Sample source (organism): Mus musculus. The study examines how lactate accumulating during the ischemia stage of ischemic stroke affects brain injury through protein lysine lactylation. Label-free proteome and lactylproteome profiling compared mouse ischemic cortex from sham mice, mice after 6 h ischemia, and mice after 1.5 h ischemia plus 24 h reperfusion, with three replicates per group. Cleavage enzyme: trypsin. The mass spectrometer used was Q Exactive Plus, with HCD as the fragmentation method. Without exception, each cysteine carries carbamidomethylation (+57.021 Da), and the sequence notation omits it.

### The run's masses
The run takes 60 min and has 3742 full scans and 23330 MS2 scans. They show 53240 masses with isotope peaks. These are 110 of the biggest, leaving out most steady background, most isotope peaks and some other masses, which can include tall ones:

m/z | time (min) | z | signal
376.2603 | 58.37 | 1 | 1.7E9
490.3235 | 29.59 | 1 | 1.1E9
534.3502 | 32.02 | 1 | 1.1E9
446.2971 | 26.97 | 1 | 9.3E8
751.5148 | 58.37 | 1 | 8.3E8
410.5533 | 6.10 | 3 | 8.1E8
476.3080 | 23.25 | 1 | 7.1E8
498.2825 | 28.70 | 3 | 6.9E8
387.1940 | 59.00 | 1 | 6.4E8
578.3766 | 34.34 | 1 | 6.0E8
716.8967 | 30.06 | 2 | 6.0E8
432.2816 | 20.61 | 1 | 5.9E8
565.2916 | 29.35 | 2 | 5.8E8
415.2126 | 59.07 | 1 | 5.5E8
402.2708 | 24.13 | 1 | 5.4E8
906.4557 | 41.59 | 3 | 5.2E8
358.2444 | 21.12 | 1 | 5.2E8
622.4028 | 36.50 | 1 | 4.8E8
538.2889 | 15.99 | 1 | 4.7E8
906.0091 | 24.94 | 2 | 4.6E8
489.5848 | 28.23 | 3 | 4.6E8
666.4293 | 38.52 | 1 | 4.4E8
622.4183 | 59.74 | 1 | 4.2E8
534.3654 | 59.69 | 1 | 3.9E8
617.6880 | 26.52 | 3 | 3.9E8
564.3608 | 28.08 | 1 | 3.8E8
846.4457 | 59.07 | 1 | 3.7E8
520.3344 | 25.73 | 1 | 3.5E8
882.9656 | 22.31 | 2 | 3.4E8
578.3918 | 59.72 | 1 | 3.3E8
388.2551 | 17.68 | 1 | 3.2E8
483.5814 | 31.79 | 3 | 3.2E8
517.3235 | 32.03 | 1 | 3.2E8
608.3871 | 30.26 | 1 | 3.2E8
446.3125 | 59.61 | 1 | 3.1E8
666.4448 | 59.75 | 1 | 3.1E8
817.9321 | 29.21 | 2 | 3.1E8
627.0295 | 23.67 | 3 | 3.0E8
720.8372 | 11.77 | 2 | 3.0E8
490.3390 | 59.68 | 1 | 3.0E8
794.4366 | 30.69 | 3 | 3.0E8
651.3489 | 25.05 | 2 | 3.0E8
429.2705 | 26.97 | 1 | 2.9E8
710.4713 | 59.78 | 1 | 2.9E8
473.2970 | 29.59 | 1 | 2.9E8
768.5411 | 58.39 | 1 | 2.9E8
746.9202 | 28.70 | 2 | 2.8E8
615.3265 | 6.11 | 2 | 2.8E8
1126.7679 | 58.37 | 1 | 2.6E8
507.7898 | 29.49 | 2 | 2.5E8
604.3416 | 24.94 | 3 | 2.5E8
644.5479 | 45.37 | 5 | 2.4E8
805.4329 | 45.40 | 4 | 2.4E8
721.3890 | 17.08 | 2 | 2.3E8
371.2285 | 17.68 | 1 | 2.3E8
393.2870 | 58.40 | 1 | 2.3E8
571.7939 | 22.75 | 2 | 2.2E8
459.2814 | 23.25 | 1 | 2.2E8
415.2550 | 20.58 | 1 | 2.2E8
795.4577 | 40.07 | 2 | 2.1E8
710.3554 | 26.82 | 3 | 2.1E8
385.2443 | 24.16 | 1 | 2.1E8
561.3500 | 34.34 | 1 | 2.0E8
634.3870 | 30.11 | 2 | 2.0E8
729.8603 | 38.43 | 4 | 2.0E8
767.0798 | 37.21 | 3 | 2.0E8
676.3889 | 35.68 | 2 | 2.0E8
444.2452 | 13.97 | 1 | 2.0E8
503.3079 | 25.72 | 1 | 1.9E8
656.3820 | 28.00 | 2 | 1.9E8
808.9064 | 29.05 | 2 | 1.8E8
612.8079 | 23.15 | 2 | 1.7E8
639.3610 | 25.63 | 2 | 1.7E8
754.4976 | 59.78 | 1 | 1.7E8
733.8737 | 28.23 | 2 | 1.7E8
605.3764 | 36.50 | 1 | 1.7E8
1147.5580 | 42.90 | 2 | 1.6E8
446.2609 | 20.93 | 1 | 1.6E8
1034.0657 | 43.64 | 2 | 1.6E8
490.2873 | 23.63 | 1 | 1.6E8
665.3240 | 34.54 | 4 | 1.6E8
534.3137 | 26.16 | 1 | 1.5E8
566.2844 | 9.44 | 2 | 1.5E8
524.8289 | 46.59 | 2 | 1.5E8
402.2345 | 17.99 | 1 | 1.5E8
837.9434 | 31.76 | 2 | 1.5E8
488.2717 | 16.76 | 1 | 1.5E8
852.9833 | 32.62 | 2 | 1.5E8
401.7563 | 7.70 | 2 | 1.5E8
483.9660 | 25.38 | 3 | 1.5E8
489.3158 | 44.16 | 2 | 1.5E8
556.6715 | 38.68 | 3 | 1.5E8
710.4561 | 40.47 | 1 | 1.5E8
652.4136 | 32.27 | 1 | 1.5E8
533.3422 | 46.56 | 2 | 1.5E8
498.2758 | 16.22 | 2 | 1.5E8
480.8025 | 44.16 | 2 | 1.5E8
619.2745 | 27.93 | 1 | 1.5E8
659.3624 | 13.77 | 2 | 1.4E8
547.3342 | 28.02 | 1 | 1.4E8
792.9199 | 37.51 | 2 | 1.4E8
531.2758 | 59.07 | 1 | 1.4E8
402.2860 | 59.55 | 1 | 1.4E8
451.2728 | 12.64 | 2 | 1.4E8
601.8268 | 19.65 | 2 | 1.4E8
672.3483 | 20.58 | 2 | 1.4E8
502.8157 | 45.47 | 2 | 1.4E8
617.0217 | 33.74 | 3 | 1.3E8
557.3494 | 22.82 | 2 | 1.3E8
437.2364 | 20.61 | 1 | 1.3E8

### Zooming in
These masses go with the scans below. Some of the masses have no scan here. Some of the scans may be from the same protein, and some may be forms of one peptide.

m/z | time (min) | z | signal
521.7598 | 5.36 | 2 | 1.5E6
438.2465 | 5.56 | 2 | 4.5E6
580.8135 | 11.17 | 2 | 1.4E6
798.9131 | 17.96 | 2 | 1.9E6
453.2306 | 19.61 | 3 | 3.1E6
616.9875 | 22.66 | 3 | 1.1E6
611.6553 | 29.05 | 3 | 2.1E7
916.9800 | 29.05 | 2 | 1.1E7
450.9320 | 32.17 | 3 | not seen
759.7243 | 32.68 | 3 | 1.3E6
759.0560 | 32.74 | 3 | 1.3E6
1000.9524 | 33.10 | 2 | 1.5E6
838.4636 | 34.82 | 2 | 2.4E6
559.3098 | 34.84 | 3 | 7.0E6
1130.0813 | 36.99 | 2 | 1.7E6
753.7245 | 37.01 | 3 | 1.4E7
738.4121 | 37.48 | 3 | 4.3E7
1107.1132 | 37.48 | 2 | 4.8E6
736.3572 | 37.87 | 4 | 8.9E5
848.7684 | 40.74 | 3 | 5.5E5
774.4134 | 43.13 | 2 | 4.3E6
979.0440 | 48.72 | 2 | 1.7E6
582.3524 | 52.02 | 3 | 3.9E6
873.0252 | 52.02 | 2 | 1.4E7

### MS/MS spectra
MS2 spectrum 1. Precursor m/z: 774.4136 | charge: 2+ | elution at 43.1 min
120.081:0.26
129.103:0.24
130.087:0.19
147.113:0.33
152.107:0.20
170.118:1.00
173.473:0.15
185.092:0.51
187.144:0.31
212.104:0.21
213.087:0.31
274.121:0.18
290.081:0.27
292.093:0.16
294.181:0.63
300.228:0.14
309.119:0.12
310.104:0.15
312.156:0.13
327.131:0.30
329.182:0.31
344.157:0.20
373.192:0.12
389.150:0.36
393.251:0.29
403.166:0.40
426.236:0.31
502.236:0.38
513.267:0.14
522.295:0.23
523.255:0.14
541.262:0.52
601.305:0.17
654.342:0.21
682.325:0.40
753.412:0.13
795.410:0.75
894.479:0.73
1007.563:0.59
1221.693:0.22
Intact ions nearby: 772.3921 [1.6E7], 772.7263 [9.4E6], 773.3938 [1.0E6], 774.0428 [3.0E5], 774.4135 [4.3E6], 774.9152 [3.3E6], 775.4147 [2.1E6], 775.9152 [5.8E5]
Candidates, best first:
1. DPNK(hib)LVLCEVFK	90%
From: Glutamine synthetase (Glul, P15105)
Peak assignments: 120.081 (imm F); 129.103 (y_1-H2O); 130.087 (y_1-NH3); 147.113 (y_1); 185.092 (a_2); 212.104 (int. PN); 213.087 (b_2); 274.121 (int. LC); 290.081 (int. CE); 294.181 (y_2); 309.119 (b_3-H2O); 310.104 (b_3-NH3); 327.131 (b_3); 329.182 (int. NK(hib)); 373.192 (int. VLC); 389.150 (int. CEV); 393.251 (y_3); 403.166 (int. LCE); 426.236 (int. PNK(hib)); 502.236 (int. VLCE); 513.267 (a_4); 522.295 (y_4); 523.255 (b_4-H2O); 541.262 (b_4); 654.342 (b_5); 682.325 (y_5); 753.412 (b_6); 795.410 (y_6); 894.479 (y_7); 1007.563 (y_8); 1221.693 (y_9)

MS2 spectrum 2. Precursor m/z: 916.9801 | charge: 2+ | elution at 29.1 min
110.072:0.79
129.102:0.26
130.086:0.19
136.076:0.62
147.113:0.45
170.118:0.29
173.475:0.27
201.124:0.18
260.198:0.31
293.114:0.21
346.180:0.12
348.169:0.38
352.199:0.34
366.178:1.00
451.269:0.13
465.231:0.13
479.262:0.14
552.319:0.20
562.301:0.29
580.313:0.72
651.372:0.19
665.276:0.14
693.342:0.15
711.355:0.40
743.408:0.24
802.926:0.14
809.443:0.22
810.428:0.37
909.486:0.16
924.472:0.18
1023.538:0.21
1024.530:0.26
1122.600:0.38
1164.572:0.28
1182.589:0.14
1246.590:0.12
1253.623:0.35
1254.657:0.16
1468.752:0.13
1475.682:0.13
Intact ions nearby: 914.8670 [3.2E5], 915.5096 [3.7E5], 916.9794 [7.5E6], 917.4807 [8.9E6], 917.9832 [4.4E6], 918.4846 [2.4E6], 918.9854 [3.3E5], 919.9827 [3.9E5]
Candidates, best first:
1. EVHK(hib)MVVDSAYEVIK	90%
From: L-lactate dehydrogenase B chain (Ldhb, P16125)
Peak assignments: 110.072 (imm H); 129.102 (y_1-H2O); 130.086 (y_1-NH3); 136.076 (imm Y); 147.113 (y_1); 201.124 (a_2); 260.198 (y_2); 293.114 (int. YE); 346.180 (int. K(hib)M); 348.169 (b_3-H2O); 352.199 (int. HK(hib)); 366.178 (b_3); 451.269 (int. VHK(hib)); 552.319 (a_4); 562.301 (b_4-H2O); 580.313 (b_4); 651.372 (y_5); 693.342 (b_5-H2O); 711.355 (b_5); 802.926 (y_13++); 809.443 (y_7); 810.428 (b_6); 909.486 (b_7); 924.472 (y_8); 1023.538 (y_9); 1024.530 (b_8); 1122.600 (y_10); 1164.572 (b_10-H2O); 1182.589 (b_10)

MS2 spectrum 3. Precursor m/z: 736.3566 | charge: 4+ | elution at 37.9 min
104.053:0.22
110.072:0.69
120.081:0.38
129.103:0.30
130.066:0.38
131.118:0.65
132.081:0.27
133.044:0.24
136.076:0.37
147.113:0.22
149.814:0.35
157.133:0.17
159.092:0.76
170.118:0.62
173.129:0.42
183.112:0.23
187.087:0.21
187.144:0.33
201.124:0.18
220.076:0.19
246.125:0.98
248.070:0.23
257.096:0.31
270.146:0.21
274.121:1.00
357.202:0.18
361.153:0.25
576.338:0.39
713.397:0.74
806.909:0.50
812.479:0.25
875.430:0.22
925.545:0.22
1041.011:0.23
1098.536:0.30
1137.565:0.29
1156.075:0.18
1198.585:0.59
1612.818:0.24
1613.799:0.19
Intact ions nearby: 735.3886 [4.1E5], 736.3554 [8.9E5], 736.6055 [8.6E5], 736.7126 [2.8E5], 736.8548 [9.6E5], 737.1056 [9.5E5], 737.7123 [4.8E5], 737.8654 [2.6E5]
Candidates, best first:
1. ICSWSLDMLSHPQDSMELVHK(hib)QSK	40%
From: Cytoplasmic dynein 1 intermediate chain 2 (Dync1i2, O88487), if the peptide is right
Peak assignments: 104.053 (imm M); 110.072 (imm H); 129.103 (y_1-H2O); 133.044 (imm C(cam)); 147.113 (y_1); 159.092 (imm W); 173.129 (int. SL-CO); 183.112 (int. SL-H2O); 201.124 (int. SL); 220.076 (int. CS-CO); 246.125 (a_2); 248.070 (int. CS); 274.121 (b_2); 357.202 (y_5++); 361.153 (b_3); 576.338 (y_4); 713.397 (y_5); 806.909 (y_13++); 875.430 (y_14++); 925.545 (y_7); 1041.011 (y_17++); 1098.536 (y_18++); 1198.585 (y_20++); 1612.818 (y_13)

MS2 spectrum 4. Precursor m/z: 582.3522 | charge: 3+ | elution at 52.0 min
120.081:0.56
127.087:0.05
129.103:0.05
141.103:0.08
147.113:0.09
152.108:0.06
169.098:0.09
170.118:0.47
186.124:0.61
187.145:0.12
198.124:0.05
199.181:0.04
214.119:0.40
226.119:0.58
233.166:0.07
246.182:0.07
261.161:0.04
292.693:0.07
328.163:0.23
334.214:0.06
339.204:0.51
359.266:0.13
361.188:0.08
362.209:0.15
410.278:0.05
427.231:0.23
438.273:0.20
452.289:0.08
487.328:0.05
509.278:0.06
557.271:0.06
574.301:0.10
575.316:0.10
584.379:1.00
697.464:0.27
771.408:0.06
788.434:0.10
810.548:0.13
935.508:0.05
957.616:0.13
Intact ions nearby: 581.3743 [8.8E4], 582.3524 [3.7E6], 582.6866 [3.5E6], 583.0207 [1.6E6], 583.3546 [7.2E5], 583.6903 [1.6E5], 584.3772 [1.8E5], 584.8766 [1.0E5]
Candidates, best first:
1. NVNVFK(hib)FIIPQIVK	90%
From: L-lactate dehydrogenase B chain (Ldhb, P16125)
Peak assignments: 120.081 (imm F); 129.103 (y_1-H2O); 147.113 (y_1); 186.124 (a_2); 198.124 (int. PQ-CO); 214.119 (b_2); 226.119 (int. PQ); 233.166 (int. FI-CO); 246.182 (y_2); 261.161 (int. FI); 292.693 (y_5++); 328.163 (b_3); 334.214 (int. FK(hib)-CO); 339.204 (int. IPQ); 359.266 (y_3); 361.188 (int. NVF); 362.209 (int. FK(hib)); 427.231 (b_4); 438.273 (int. PQIV); 452.289 (int. IIPQ); 487.328 (y_4); 509.278 (int. FK(hib)F); 557.271 (b_5-NH3); 574.301 (b_5); 584.379 (y_5); 697.464 (y_6); 771.408 (b_6-NH3); 788.434 (b_6); 810.548 (y_7); 935.508 (b_7); 957.616 (y_8)

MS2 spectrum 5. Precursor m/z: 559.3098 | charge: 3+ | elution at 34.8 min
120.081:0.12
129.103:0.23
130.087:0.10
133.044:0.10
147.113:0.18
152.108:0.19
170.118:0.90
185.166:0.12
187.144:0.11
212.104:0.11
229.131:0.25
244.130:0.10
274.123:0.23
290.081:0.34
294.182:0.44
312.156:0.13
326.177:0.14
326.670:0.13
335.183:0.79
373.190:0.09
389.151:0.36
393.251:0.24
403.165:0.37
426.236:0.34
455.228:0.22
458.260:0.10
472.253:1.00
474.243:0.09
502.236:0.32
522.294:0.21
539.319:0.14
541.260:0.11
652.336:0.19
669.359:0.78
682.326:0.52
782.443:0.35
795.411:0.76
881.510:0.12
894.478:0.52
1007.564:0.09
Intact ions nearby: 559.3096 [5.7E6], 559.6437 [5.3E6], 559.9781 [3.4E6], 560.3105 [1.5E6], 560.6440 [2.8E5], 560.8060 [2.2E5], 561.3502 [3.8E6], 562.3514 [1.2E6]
Compared with scan 1, the neutral mass is about 128.09 Da heavier. The peaks in common include scan 1's y_1, y_2, y_3, y_4, y_5, y_6, y_7 and y_8. Shifted by that mass: scan 1's b_3 to 455.228 (b_4 here), b_4 to 669.359 (b_5 here), b_5 to 782.443 (b_6 here), b_6 to 881.510 (b_7 here).
Candidates, best first:
1. KDPNK(hib)LVLCEVFK	90%
From: Glutamine synthetase (Glul, P15105)
Peak assignments: 120.081 (imm F); 129.103 (y_1-H2O); 130.087 (y_1-NH3); 133.044 (imm C(cam)); 147.113 (y_1); 212.104 (int. PN); 244.130 (b_2); 274.123 (int. LC); 290.081 (int. CE); 294.182 (y_2); 326.177 (b_5-H2O++); 326.670 (b_5-NH3++); 335.183 (b_5++); 373.190 (int. VLC); 389.151 (int. CEV); 393.251 (y_3); 403.165 (int. LCE); 426.236 (int. PNK(hib)); 455.228 (b_4); 502.236 (int. VLCE); 522.294 (y_4); 539.319 (int. PNK(hib)L); 541.260 (int. DPNK(hib)); 652.336 (b_5-NH3); 669.359 (b_5); 682.326 (y_5); 782.443 (b_6); 795.411 (y_6); 881.510 (b_7); 894.478 (y_7); 1007.564 (y_8)

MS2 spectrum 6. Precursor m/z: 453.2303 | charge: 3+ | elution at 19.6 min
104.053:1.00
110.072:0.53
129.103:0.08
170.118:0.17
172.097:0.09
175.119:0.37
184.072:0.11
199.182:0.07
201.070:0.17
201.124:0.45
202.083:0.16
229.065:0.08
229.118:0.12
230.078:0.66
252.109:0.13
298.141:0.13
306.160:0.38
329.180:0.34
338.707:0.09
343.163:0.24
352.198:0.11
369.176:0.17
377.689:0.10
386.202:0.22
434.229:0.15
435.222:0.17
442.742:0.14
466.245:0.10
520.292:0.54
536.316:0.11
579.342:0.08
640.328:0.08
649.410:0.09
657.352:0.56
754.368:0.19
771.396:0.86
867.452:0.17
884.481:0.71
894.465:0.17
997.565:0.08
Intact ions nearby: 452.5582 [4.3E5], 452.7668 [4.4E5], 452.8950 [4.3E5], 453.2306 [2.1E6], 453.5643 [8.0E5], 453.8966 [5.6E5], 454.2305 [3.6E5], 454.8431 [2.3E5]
Candidates, best first:
1. MNDILNHK(hib)MR	90%
From: Bleomycin hydrolase (Blmh, Q8R016)
Peak assignments: 104.053 (imm M); 110.072 (imm H); 175.119 (y_1); 201.124 (int. DI-CO); 202.083 (int. ND-CO); 229.065 (b_2-NH3); 229.118 (int. DI); 230.078 (int. ND); 252.109 (int. NH); 306.160 (y_2); 329.180 (y_4++); 343.163 (int. NDI); 352.198 (int. HK(hib)); 377.689 (y_5-NH3++); 386.202 (y_5++); 434.229 (y_6-NH3++); 442.742 (y_6++); 466.245 (int. NHK(hib)); 520.292 (y_3); 640.328 (y_4-NH3); 657.352 (y_4); 754.368 (y_5-NH3); 771.396 (y_5); 867.452 (y_6-NH3); 884.481 (y_6); 997.565 (y_7)

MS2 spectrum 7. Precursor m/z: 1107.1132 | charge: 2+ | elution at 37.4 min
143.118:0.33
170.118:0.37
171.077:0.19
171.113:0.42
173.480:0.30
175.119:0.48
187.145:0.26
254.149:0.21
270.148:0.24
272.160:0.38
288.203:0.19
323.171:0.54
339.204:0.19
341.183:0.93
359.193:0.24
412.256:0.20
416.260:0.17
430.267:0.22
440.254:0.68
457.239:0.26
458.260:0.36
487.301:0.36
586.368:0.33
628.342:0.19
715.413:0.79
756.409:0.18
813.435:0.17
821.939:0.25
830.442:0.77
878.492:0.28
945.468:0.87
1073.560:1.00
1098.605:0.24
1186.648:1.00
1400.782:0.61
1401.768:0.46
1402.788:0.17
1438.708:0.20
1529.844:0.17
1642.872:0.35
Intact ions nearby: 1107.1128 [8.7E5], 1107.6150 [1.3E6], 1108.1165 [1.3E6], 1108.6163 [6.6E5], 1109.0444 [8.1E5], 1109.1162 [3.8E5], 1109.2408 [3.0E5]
Candidates, best first:
1. GLTSVINQK(hib)LKDDEVAQLR	90%
From: L-lactate dehydrogenase B chain (Ldhb, P16125)
Peak assignments: 143.118 (a_2); 171.113 (b_2); 175.119 (y_1); 254.149 (b_3-H2O); 272.160 (b_3); 288.203 (y_2); 341.183 (b_4-H2O); 359.193 (b_4); 412.256 (int. VAQL); 416.260 (y_3); 430.267 (a_5); 440.254 (b_5-H2O); 457.239 (int. NQK(hib)); 458.260 (b_5); 487.301 (y_4); 586.368 (y_5); 715.413 (y_6); 756.409 (y_12-NH3++); 813.435 (b_8); 821.939 (y_13++); 830.442 (y_7); 878.492 (y_14++); 945.468 (y_8); 1073.560 (y_9); 1098.605 (prec-NH3++); 1186.648 (y_10); 1400.782 (y_11); 1642.872 (y_13)

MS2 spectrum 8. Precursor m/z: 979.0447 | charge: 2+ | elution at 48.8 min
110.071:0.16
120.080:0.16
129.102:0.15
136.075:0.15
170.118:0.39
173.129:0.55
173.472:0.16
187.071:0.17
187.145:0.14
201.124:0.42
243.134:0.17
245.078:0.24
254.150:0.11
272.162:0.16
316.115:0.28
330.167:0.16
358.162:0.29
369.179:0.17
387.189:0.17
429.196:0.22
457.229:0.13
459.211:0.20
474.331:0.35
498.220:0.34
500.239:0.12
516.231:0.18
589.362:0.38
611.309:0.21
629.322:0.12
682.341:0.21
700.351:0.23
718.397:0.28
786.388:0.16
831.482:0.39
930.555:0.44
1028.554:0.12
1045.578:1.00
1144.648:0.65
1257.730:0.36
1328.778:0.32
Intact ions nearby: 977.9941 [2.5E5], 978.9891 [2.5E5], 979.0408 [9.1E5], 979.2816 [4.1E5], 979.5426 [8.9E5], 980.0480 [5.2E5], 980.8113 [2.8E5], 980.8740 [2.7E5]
Candidates, best first:
1. SLADELALVDVLEDK(hib)LK	90%
From: L-lactate dehydrogenase B chain (Ldhb, P16125)
Peak assignments: 129.102 (y_1-H2O); 173.129 (a_2); 187.071 (int. AD); 201.124 (b_2); 243.134 (int. EL); 245.078 (int. DE); 254.150 (b_3-H2O); 272.162 (b_3); 316.115 (int. ADE); 330.167 (int. DK(hib)); 358.162 (int. DEL); 369.179 (b_4-H2O); 387.189 (b_4); 429.196 (int. LADE); 457.229 (int. DVLE); 459.211 (int. EDK(hib)); 474.331 (y_3); 498.220 (b_5-H2O); 516.231 (b_5); 589.362 (y_4); 611.309 (b_6-H2O); 629.322 (b_6); 682.341 (b_7-H2O); 700.351 (b_7); 718.397 (y_5); 831.482 (y_6); 930.555 (y_7); 1028.554 (y_8-NH3); 1045.578 (y_8); 1144.648 (y_9); 1257.730 (y_10); 1328.778 (y_11)

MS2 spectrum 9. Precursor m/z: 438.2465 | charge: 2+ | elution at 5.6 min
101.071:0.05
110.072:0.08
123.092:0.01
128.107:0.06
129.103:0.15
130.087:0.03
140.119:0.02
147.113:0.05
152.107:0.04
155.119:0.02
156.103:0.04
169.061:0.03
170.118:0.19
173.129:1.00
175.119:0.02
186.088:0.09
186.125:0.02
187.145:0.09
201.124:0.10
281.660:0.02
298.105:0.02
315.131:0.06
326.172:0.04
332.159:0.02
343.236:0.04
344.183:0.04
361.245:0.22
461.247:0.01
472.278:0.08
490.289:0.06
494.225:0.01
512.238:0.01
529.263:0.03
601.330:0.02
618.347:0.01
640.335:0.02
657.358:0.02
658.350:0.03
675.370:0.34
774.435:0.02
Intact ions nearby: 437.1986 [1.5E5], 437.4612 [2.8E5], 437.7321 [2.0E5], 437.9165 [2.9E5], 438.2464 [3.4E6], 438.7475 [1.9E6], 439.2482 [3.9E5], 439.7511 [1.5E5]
Candidates, best first:
1. TVGQEK(hib)K	90%
From: Glutamine synthetase (Glul, P15105)
Peak assignments: 101.071 (imm Q); 129.103 (y_1-H2O); 130.087 (y_1-NH3); 147.113 (y_1); 173.129 (a_2); 186.088 (int. GQ); 201.124 (b_2); 315.131 (int. GQE); 326.172 (int. EK(hib)-H2O); 343.236 (y_2-H2O); 344.183 (int. EK(hib)); 361.245 (y_2); 472.278 (y_3-H2O); 490.289 (y_3); 529.263 (int. GQEK(hib)); 618.347 (y_4); 657.358 (y_5-H2O); 675.370 (y_5); 774.435 (y_6)

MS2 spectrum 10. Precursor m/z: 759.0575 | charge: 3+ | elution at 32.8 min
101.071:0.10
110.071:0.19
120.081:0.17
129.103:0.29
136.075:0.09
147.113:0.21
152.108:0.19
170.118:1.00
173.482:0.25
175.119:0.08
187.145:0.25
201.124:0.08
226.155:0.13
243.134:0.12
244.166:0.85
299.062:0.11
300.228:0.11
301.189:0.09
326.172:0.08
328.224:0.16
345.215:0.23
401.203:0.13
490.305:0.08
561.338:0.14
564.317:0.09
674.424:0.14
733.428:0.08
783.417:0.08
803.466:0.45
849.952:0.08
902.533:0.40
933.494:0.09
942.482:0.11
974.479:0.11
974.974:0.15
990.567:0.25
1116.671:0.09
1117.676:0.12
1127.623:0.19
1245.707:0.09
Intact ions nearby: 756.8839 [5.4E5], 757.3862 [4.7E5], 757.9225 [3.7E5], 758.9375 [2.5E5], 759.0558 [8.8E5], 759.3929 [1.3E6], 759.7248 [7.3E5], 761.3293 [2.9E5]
Candidates, best first:
1. LK(hib)GEM(ox)MDLQHGSLFLQTPK	20%
2. LK(hib)GEMM(ox)DLQHGSLFLQTPK	20%
From: L-lactate dehydrogenase B chain (Ldhb, P16125), if the peptide is right
Peak assignments under the best match: 101.071 (imm Q); 110.071 (imm H); 120.081 (imm F); 129.103 (y_1-H2O); 147.113 (y_1); 226.155 (y_2-H2O); 244.166 (y_2); 300.228 (a_2); 328.224 (b_2); 345.215 (y_3); 401.203 (int. K(hib)GE); 564.317 (y_10++); 733.428 (y_6); 974.479 (y_17++); 974.974 (y_17++ 13C); 990.567 (y_9); 1127.623 (y_10)

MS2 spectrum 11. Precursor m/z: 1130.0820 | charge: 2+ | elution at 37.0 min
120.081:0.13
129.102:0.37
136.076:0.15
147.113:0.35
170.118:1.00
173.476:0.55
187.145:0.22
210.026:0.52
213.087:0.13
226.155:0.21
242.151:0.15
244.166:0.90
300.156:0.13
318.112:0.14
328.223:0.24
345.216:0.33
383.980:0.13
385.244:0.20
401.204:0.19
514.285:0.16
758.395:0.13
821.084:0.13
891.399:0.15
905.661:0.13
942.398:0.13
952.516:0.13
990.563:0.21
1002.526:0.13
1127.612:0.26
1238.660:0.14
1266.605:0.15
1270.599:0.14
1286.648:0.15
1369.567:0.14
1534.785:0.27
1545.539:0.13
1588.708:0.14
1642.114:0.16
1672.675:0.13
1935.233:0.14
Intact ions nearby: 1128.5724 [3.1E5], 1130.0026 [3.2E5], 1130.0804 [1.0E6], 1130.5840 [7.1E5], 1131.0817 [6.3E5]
Candidates, best first:
1. LK(hib)GEMMDLQHGSLFLQTPK	90%
From: L-lactate dehydrogenase B chain (Ldhb, P16125)
Peak assignments: 120.081 (imm F); 129.102 (y_1-H2O); 147.113 (y_1); 226.155 (y_2-H2O); 244.166 (y_2); 318.112 (int. GEM); 328.223 (b_2); 345.216 (y_3); 385.244 (b_3); 401.204 (int. K(hib)GE); 514.285 (b_4); 891.399 (b_7); 990.563 (y_9); 1127.612 (y_10); 1238.660 (y_11-NH3)

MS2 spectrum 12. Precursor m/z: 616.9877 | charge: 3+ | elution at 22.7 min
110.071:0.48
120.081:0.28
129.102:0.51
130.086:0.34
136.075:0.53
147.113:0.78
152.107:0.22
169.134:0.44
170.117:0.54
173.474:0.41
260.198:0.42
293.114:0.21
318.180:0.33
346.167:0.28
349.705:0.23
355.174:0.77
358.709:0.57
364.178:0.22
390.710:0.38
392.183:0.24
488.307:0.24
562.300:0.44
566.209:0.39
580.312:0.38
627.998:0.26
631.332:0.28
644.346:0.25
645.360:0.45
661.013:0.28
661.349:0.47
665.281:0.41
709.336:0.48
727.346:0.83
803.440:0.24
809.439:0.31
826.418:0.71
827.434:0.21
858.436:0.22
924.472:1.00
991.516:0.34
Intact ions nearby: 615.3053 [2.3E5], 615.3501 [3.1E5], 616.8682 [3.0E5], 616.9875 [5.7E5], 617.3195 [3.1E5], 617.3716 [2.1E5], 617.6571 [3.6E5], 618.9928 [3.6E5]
Compared with scan 2, the neutral mass is about 16.00 Da heavier. The peaks in common include that scan's b_4, y_1, y_2, y_7 and y_8. Moved by the same mass: scan 2's b_5 to 727.346, b_6 to 826.418.
Candidates, best first:
1. EVHK(hib)M(ox)VVDSAYEVIK	90%
From: L-lactate dehydrogenase B chain (Ldhb, P16125)
Peak assignments: 110.071 (imm H); 129.102 (y_1-H2O); 130.086 (y_1-NH3); 136.075 (imm Y); 147.113 (y_1); 260.198 (y_2); 293.114 (int. YE); 355.174 (b_5-H2O++); 364.178 (b_5++); 392.183 (int. YEV); 488.307 (y_4); 562.300 (b_4-H2O); 580.312 (b_4); 709.336 (b_5-H2O); 727.346 (b_5); 809.439 (y_7); 826.418 (b_6); 924.472 (y_8)

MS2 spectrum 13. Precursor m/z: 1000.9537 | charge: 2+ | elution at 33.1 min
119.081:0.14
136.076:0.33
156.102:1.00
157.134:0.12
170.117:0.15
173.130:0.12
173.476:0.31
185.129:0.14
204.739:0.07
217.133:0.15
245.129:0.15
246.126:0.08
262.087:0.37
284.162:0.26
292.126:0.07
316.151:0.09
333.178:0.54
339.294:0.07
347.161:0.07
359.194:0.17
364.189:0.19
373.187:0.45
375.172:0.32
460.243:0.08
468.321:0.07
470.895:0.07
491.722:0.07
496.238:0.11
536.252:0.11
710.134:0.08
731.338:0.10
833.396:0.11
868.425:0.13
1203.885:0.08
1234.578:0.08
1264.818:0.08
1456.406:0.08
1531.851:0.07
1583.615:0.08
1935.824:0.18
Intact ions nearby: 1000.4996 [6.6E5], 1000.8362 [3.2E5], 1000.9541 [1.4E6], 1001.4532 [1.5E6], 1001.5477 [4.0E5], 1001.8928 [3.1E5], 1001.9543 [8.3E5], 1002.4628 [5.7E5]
Candidates, best first:
1. TCLLNETGDEPFQYK(lac)N	40%
From: Glutamine synthetase (Glul, P15105), if the peptide is right
Peak assignments: 136.076 (imm Y); 262.087 (b_2); 316.151 (y_2-NH3); 333.178 (y_2); 373.187 (int. PFQ); 375.172 (b_3); 496.238 (y_3); 536.252 (int. PFQY); 731.338 (b_6); 868.425 (y_6)

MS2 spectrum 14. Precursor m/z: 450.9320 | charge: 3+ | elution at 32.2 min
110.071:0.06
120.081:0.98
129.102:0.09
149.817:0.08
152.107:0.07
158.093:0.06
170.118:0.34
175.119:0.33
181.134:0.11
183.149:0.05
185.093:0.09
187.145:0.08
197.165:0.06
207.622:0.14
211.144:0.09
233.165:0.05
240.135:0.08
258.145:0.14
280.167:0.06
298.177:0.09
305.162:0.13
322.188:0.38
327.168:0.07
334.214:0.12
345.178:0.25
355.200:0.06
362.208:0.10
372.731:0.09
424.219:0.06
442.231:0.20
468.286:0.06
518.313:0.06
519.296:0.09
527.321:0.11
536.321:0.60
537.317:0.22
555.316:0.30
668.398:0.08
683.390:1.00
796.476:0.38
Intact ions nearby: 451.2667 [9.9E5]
Candidates, best first:
1. KESPLLFK(hib)FR	90%
From: Moesin (Msn, P26041)
Peak assignments: 120.081 (imm F); 158.093 (y_1-NH3); 175.119 (y_1); 183.149 (int. PL-CO); 185.093 (int. SP); 211.144 (int. PL); 240.135 (b_2-H2O); 258.145 (b_2); 280.167 (int. SPL-H2O); 298.177 (int. SPL); 305.162 (y_2-NH3); 322.188 (y_2); 327.168 (b_3-H2O); 334.214 (int. FK(hib)-CO); 345.178 (b_3); 362.208 (int. FK(hib)); 424.219 (b_4-H2O); 442.231 (b_4); 518.313 (y_3-H2O); 519.296 (y_3-NH3); 527.321 (a_5); 536.321 (y_3); 555.316 (b_5); 668.398 (b_6); 683.390 (y_4); 796.476 (y_5)

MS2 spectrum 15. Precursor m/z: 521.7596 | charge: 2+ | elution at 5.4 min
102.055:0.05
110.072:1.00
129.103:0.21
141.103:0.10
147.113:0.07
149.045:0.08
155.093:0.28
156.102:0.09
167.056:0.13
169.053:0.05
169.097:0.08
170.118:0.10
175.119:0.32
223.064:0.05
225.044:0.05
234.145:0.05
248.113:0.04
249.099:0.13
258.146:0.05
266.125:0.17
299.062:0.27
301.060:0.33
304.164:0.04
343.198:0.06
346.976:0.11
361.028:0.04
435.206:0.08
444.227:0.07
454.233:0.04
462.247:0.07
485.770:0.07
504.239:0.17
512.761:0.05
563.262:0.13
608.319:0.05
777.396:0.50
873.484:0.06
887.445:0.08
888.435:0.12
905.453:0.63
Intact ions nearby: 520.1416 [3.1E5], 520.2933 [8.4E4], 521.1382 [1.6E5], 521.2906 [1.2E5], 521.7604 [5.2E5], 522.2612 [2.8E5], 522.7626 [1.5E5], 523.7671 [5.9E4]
Candidates, best first:
1. HQK(hib)QMER	90%
From: Moesin (Msn, P26041)
Peak assignments: 102.055 (imm E); 110.072 (imm H); 175.119 (y_1); 248.113 (b_2-H2O); 249.099 (b_2-NH3); 266.125 (b_2); 304.164 (y_2); 343.198 (int. QK(hib)); 435.206 (y_3); 444.227 (y_6-H2O++); 462.247 (b_3-H2O); 512.761 (prec-H2O++); 563.262 (y_4); 608.319 (b_4); 777.396 (y_5); 887.445 (y_6-H2O); 888.435 (y_6-NH3); 905.453 (y_6)

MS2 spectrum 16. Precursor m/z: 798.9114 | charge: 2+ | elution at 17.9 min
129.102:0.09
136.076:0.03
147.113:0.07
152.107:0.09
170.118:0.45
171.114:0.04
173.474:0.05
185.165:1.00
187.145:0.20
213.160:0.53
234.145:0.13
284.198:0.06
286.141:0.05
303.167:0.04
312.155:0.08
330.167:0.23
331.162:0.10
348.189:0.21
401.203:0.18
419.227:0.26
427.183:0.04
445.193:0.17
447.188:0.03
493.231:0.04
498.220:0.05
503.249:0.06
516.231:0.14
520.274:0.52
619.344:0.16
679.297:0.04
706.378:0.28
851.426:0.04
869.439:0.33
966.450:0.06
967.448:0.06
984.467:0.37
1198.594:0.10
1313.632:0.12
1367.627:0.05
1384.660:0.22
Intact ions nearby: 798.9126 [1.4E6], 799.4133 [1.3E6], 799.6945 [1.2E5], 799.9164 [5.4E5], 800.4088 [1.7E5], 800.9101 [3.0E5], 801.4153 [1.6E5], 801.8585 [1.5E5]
Candidates, best first:
1. IVADK(hib)DYSVTANSK	90%
From: L-lactate dehydrogenase B chain (Ldhb, P16125)
Peak assignments: 129.102 (y_1-H2O); 136.076 (imm Y); 147.113 (y_1); 171.114 (int. VA); 185.165 (a_2); 213.160 (b_2); 234.145 (y_2); 284.198 (b_3); 286.141 (int. VAD); 330.167 (int. DK(hib)); 331.162 (y_3-NH3); 348.189 (y_3); 401.203 (int. ADK(hib)); 419.227 (y_4); 445.193 (int. DK(hib)D); 493.231 (int. K(hib)DY); 503.249 (y_5-NH3); 516.231 (int. ADK(hib)D); 520.274 (y_5); 619.344 (y_6); 706.378 (y_7); 851.426 (y_8-H2O); 869.439 (y_8); 966.450 (y_9-H2O); 967.448 (y_9-NH3); 984.467 (y_9); 1198.594 (y_10); 1313.632 (y_11); 1367.627 (y_12-NH3); 1384.660 (y_12)

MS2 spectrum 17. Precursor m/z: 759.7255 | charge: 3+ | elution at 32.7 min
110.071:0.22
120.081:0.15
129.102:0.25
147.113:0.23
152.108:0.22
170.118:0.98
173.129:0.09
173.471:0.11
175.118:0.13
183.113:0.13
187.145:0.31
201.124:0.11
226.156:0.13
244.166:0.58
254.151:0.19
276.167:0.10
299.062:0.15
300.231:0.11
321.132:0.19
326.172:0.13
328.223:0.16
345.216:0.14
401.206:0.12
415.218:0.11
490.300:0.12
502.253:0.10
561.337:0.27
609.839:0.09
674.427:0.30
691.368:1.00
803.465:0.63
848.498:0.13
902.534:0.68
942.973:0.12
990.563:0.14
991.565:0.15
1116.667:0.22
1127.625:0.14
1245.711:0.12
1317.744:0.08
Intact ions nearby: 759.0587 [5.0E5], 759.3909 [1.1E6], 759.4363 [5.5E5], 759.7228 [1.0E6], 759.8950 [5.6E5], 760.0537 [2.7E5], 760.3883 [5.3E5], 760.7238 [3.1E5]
Candidates, best first:
1. LK(hib)GEM(ox)MDLQHGSLFLQTPK via the M+2 peak	20%
2. LK(hib)GEMM(ox)DLQHGSLFLQTPK via the M+2 peak	20%
From: L-lactate dehydrogenase B chain (Ldhb, P16125), if the peptide is right
Peak assignments under the best match: 110.071 (imm H); 120.081 (imm F); 129.102 (y_1-H2O); 147.113 (y_1); 226.156 (y_2-H2O); 244.166 (y_2); 300.231 (a_2); 328.223 (b_2); 345.216 (y_3); 990.563 (y_9); 991.565 (y_9 13C); 1127.625 (y_10)

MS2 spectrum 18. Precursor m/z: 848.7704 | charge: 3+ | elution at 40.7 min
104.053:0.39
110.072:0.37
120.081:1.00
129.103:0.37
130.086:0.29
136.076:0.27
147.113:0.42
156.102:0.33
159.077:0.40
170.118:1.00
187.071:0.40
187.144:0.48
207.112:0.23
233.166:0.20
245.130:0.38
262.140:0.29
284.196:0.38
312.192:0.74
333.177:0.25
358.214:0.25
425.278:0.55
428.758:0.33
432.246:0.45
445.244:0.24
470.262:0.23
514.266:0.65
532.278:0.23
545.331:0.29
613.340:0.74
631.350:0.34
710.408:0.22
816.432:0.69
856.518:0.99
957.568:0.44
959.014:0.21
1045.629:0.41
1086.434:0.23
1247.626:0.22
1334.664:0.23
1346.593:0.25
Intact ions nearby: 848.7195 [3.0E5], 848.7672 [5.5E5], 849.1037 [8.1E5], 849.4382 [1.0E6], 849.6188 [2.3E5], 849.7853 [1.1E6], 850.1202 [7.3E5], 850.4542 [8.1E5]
Candidates, best first:
1. GEMMDLQHGSLFLQTPK(hib)IVADK	40%
From: L-lactate dehydrogenase B chain (Ldhb, P16125), if the peptide is right
Peak assignments: 104.053 (imm M); 110.072 (imm H); 120.081 (imm F); 129.103 (y_1-H2O); 130.086 (y_1-NH3); 147.113 (y_1); 159.077 (a_2); 187.071 (b_2); 262.140 (y_2); 284.196 (int. IVA); 312.192 (int. PK(hib)); 333.177 (y_3); 425.278 (int. PK(hib)I); 428.758 (y_7++); 432.246 (y_4); 545.331 (y_5); 710.408 (int. PK(hib)IVAD); 856.518 (y_7); 957.568 (y_8); 1086.434 (b_10); 1346.593 (b_12)

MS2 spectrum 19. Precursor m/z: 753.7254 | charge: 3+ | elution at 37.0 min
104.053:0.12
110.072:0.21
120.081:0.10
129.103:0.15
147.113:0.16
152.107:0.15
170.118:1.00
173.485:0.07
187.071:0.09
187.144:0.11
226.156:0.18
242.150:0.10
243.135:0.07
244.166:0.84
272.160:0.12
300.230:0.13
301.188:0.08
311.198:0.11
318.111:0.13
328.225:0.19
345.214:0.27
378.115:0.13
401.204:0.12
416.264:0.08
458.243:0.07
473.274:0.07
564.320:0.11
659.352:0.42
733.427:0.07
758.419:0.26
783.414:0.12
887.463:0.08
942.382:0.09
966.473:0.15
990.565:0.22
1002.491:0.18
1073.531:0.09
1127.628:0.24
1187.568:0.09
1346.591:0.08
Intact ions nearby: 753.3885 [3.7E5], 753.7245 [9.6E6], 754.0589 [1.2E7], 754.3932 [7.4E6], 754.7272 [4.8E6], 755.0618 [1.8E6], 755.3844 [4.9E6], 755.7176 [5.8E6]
Same neutral mass as scan 11, at another charge and at about the same time. Shared peaks include that scan's b_2, y_1, y_2, y_3, y_9 and y_10.
Candidates, best first:
1. LK(hib)GEMMDLQHGSLFLQTPK	90%
From: L-lactate dehydrogenase B chain (Ldhb, P16125)
Peak assignments: 104.053 (imm M); 110.072 (imm H); 120.081 (imm F); 129.103 (y_1-H2O); 147.113 (y_1); 187.071 (int. GE); 226.156 (y_2-H2O); 242.150 (int. LQ); 244.166 (y_2); 272.160 (int. K(hib)G); 300.230 (a_2); 311.198 (b_2-NH3); 318.111 (int. GEM); 328.225 (b_2); 345.214 (y_3); 378.115 (int. MMD); 401.204 (int. K(hib)GE); 473.274 (y_4); 564.320 (y_10++); 733.427 (y_6); 966.473 (y_17++); 990.565 (y_9); 1073.531 (y_18++); 1127.628 (y_10)

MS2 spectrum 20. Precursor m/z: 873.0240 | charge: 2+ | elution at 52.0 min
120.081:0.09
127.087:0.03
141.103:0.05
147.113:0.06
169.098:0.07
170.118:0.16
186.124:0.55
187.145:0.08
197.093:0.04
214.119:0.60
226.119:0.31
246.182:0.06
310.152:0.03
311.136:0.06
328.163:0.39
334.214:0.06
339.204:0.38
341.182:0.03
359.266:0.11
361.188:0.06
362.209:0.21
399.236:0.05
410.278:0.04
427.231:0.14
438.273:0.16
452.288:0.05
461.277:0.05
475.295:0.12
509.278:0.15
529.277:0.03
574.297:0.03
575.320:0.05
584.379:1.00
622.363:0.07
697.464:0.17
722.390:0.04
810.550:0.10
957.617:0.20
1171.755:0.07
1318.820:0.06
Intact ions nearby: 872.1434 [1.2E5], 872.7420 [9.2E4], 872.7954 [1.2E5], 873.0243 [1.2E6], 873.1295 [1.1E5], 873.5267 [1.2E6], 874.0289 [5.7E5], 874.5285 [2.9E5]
Same neutral mass as scan 4, at another charge and at about the same time. Shared peaks include that scan's b_5, y_1, y_2, y_3, y_5, y_6, y_7 and y_8.
Candidates, best first:
1. NVNVFK(hib)FIIPQIVK	90%
From: L-lactate dehydrogenase B chain (Ldhb, P16125)
Peak assignments: 120.081 (imm F); 147.113 (y_1); 186.124 (a_2); 197.093 (b_2-NH3); 214.119 (b_2); 226.119 (int. PQ); 246.182 (y_2); 310.152 (b_3-H2O); 311.136 (b_3-NH3); 328.163 (b_3); 334.214 (int. FK(hib)-CO); 339.204 (int. IPQ); 359.266 (y_3); 361.188 (int. NVF); 362.209 (int. FK(hib)); 399.236 (a_4); 427.231 (b_4); 438.273 (int. PQIV); 452.288 (int. IIPQ); 461.277 (int. VFK(hib)); 475.295 (int. K(hib)FI); 509.278 (int. FK(hib)F); 574.297 (b_5); 575.320 (int. NVFK(hib)); 584.379 (y_5); 622.363 (int. FK(hib)FI); 697.464 (y_6); 810.550 (y_7); 957.617 (y_8); 1171.755 (y_9); 1318.820 (y_10)

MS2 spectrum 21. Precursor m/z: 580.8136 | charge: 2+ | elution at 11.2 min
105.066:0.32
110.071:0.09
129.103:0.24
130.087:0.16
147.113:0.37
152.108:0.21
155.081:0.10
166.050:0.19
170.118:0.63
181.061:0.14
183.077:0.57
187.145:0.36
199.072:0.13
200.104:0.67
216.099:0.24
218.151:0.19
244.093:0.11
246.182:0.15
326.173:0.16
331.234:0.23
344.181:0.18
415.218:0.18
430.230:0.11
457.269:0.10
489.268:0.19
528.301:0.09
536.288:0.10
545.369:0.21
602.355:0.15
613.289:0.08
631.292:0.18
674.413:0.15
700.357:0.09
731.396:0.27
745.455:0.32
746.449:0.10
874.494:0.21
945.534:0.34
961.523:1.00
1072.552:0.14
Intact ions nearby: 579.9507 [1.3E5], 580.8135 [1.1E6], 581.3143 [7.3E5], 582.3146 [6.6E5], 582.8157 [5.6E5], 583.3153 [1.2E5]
Candidates, best first:
1. AQSEAEK(hib)LAK	90%
From: Moesin (Msn, P26041)
Peak assignments: 129.103 (y_1-H2O); 130.087 (y_1-NH3); 147.113 (y_1); 183.077 (b_2-NH3); 200.104 (b_2); 216.099 (int. QS); 218.151 (y_2); 326.173 (int. EK(hib)-H2O); 331.234 (y_3); 344.181 (int. EK(hib)); 415.218 (int. AEK(hib)); 457.269 (int. EK(hib)L); 536.288 (y_9-H2O++); 545.369 (y_4); 674.413 (y_5); 745.455 (y_6); 874.494 (y_7); 961.523 (y_8); 1072.552 (y_9-NH3)

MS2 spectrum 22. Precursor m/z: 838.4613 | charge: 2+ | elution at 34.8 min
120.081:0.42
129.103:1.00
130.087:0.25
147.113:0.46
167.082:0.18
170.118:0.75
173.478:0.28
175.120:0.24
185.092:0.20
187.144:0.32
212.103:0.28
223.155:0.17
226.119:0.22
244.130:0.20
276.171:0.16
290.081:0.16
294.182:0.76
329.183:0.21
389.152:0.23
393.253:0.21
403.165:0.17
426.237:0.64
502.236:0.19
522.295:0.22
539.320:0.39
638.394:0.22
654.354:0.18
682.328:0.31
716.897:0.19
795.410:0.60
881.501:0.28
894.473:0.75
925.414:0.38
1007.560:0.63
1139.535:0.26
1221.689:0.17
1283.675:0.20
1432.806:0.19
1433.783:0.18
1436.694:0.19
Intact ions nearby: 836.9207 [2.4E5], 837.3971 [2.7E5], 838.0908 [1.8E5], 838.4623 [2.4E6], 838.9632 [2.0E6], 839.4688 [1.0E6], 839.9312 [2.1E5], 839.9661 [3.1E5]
Same neutral mass as scan 5, in a different charge state and at about the same time. Recurring here: that scan's y_1, y_2, y_3, y_4, y_5, y_6, y_7 and y_8.
Candidates, best first:
1. KDPNK(hib)LVLCEVFK	90%
From: Glutamine synthetase (Glul, P15105)
Peak assignments: 120.081 (imm F); 129.103 (y_1-H2O); 130.087 (y_1-NH3); 147.113 (y_1); 212.103 (int. PN); 226.119 (b_2-H2O); 244.130 (b_2); 276.171 (y_2-H2O); 290.081 (int. CE); 294.182 (y_2); 329.183 (int. NK(hib)); 389.152 (int. CEV); 393.253 (y_3); 403.165 (int. LCE); 426.237 (int. PNK(hib)); 502.236 (int. VLCE); 522.295 (y_4); 539.320 (int. PNK(hib)L); 682.328 (y_5); 716.897 (y_11++); 795.410 (y_6); 881.501 (b_7); 894.473 (y_7); 1007.560 (y_8); 1221.689 (y_9); 1283.675 (b_10); 1432.806 (y_11)

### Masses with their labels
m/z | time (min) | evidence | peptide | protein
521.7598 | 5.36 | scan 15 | HQK(hib)QMER | Msn
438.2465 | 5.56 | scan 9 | TVGQEK(hib)K | Glul
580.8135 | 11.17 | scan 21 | AQSEAEK(hib)LAK | Msn
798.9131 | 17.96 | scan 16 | IVADK(hib)DYSVTANSK | Ldhb
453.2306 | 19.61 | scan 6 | MNDILNHK(hib)MR | Blmh
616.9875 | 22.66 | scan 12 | EVHK(hib)M(ox)VVDSAYEVIK | Ldhb
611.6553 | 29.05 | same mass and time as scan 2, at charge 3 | EVHK(hib)MVVDSAYEVIK | Ldhb
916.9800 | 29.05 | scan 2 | EVHK(hib)MVVDSAYEVIK | Ldhb
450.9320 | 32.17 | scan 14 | KESPLLFK(hib)FR | Msn
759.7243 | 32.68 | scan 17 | LK(hib)GEM(ox)MDLQHGSLFLQTPK via the M+2 peak (only a guess) | Ldhb, if the peptide is right
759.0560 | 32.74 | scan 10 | LK(hib)GEM(ox)MDLQHGSLFLQTPK (only a guess) | Ldhb, if the peptide is right
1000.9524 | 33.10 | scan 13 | TCLLNETGDEPFQYK(lac)N (only a guess) | Glul, if the peptide is right
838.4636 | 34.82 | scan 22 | KDPNK(hib)LVLCEVFK | Glul
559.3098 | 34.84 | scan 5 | KDPNK(hib)LVLCEVFK | Glul
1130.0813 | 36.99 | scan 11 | LK(hib)GEMMDLQHGSLFLQTPK | Ldhb
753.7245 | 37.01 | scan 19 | LK(hib)GEMMDLQHGSLFLQTPK | Ldhb
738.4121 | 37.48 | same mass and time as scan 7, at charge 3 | GLTSVINQK(hib)LKDDEVAQLR | Ldhb
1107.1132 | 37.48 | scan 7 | GLTSVINQK(hib)LKDDEVAQLR | Ldhb
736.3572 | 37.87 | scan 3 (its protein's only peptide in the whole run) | ICSWSLDMLSHPQDSMELVHK(hib)QSK (only a guess) | Dync1i2, if the peptide is right (rests on one peptide)
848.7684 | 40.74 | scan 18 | GEMMDLQHGSLFLQTPK(hib)IVADK (only a guess) | Ldhb, if the peptide is right
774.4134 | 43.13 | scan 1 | DPNK(hib)LVLCEVFK | Glul
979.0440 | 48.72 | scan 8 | SLADELALVDVLEDK(hib)LK | Ldhb
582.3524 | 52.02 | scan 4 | NVNVFK(hib)FIIPQIVK | Ldhb
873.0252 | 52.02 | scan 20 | NVNVFK(hib)FIIPQIVK | Ldhb

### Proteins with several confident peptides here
- Scans 1, 5, 9 and 22: 3 peptides of Glutamine synthetase (Glul, P15105). These scans cover residues 91-103 and 328-334 of its 373 residues. Scan 13 may belong here too.
- Scans 2, 4, 7, 8, 11, 12, 16, 19 and 20: 6 peptides of L-lactate dehydrogenase B chain (Ldhb, P16125). These scans cover residues 44-91, 114-127, 230-244 and 300-318 of its 334 residues. Scans 10, 17 and 18 may belong here too.
- Scans 14, 15 and 21: 3 peptides of Moesin (Msn, P26041). These scans cover residues 72-81, 314-320 and 382-391 of its 577 residues.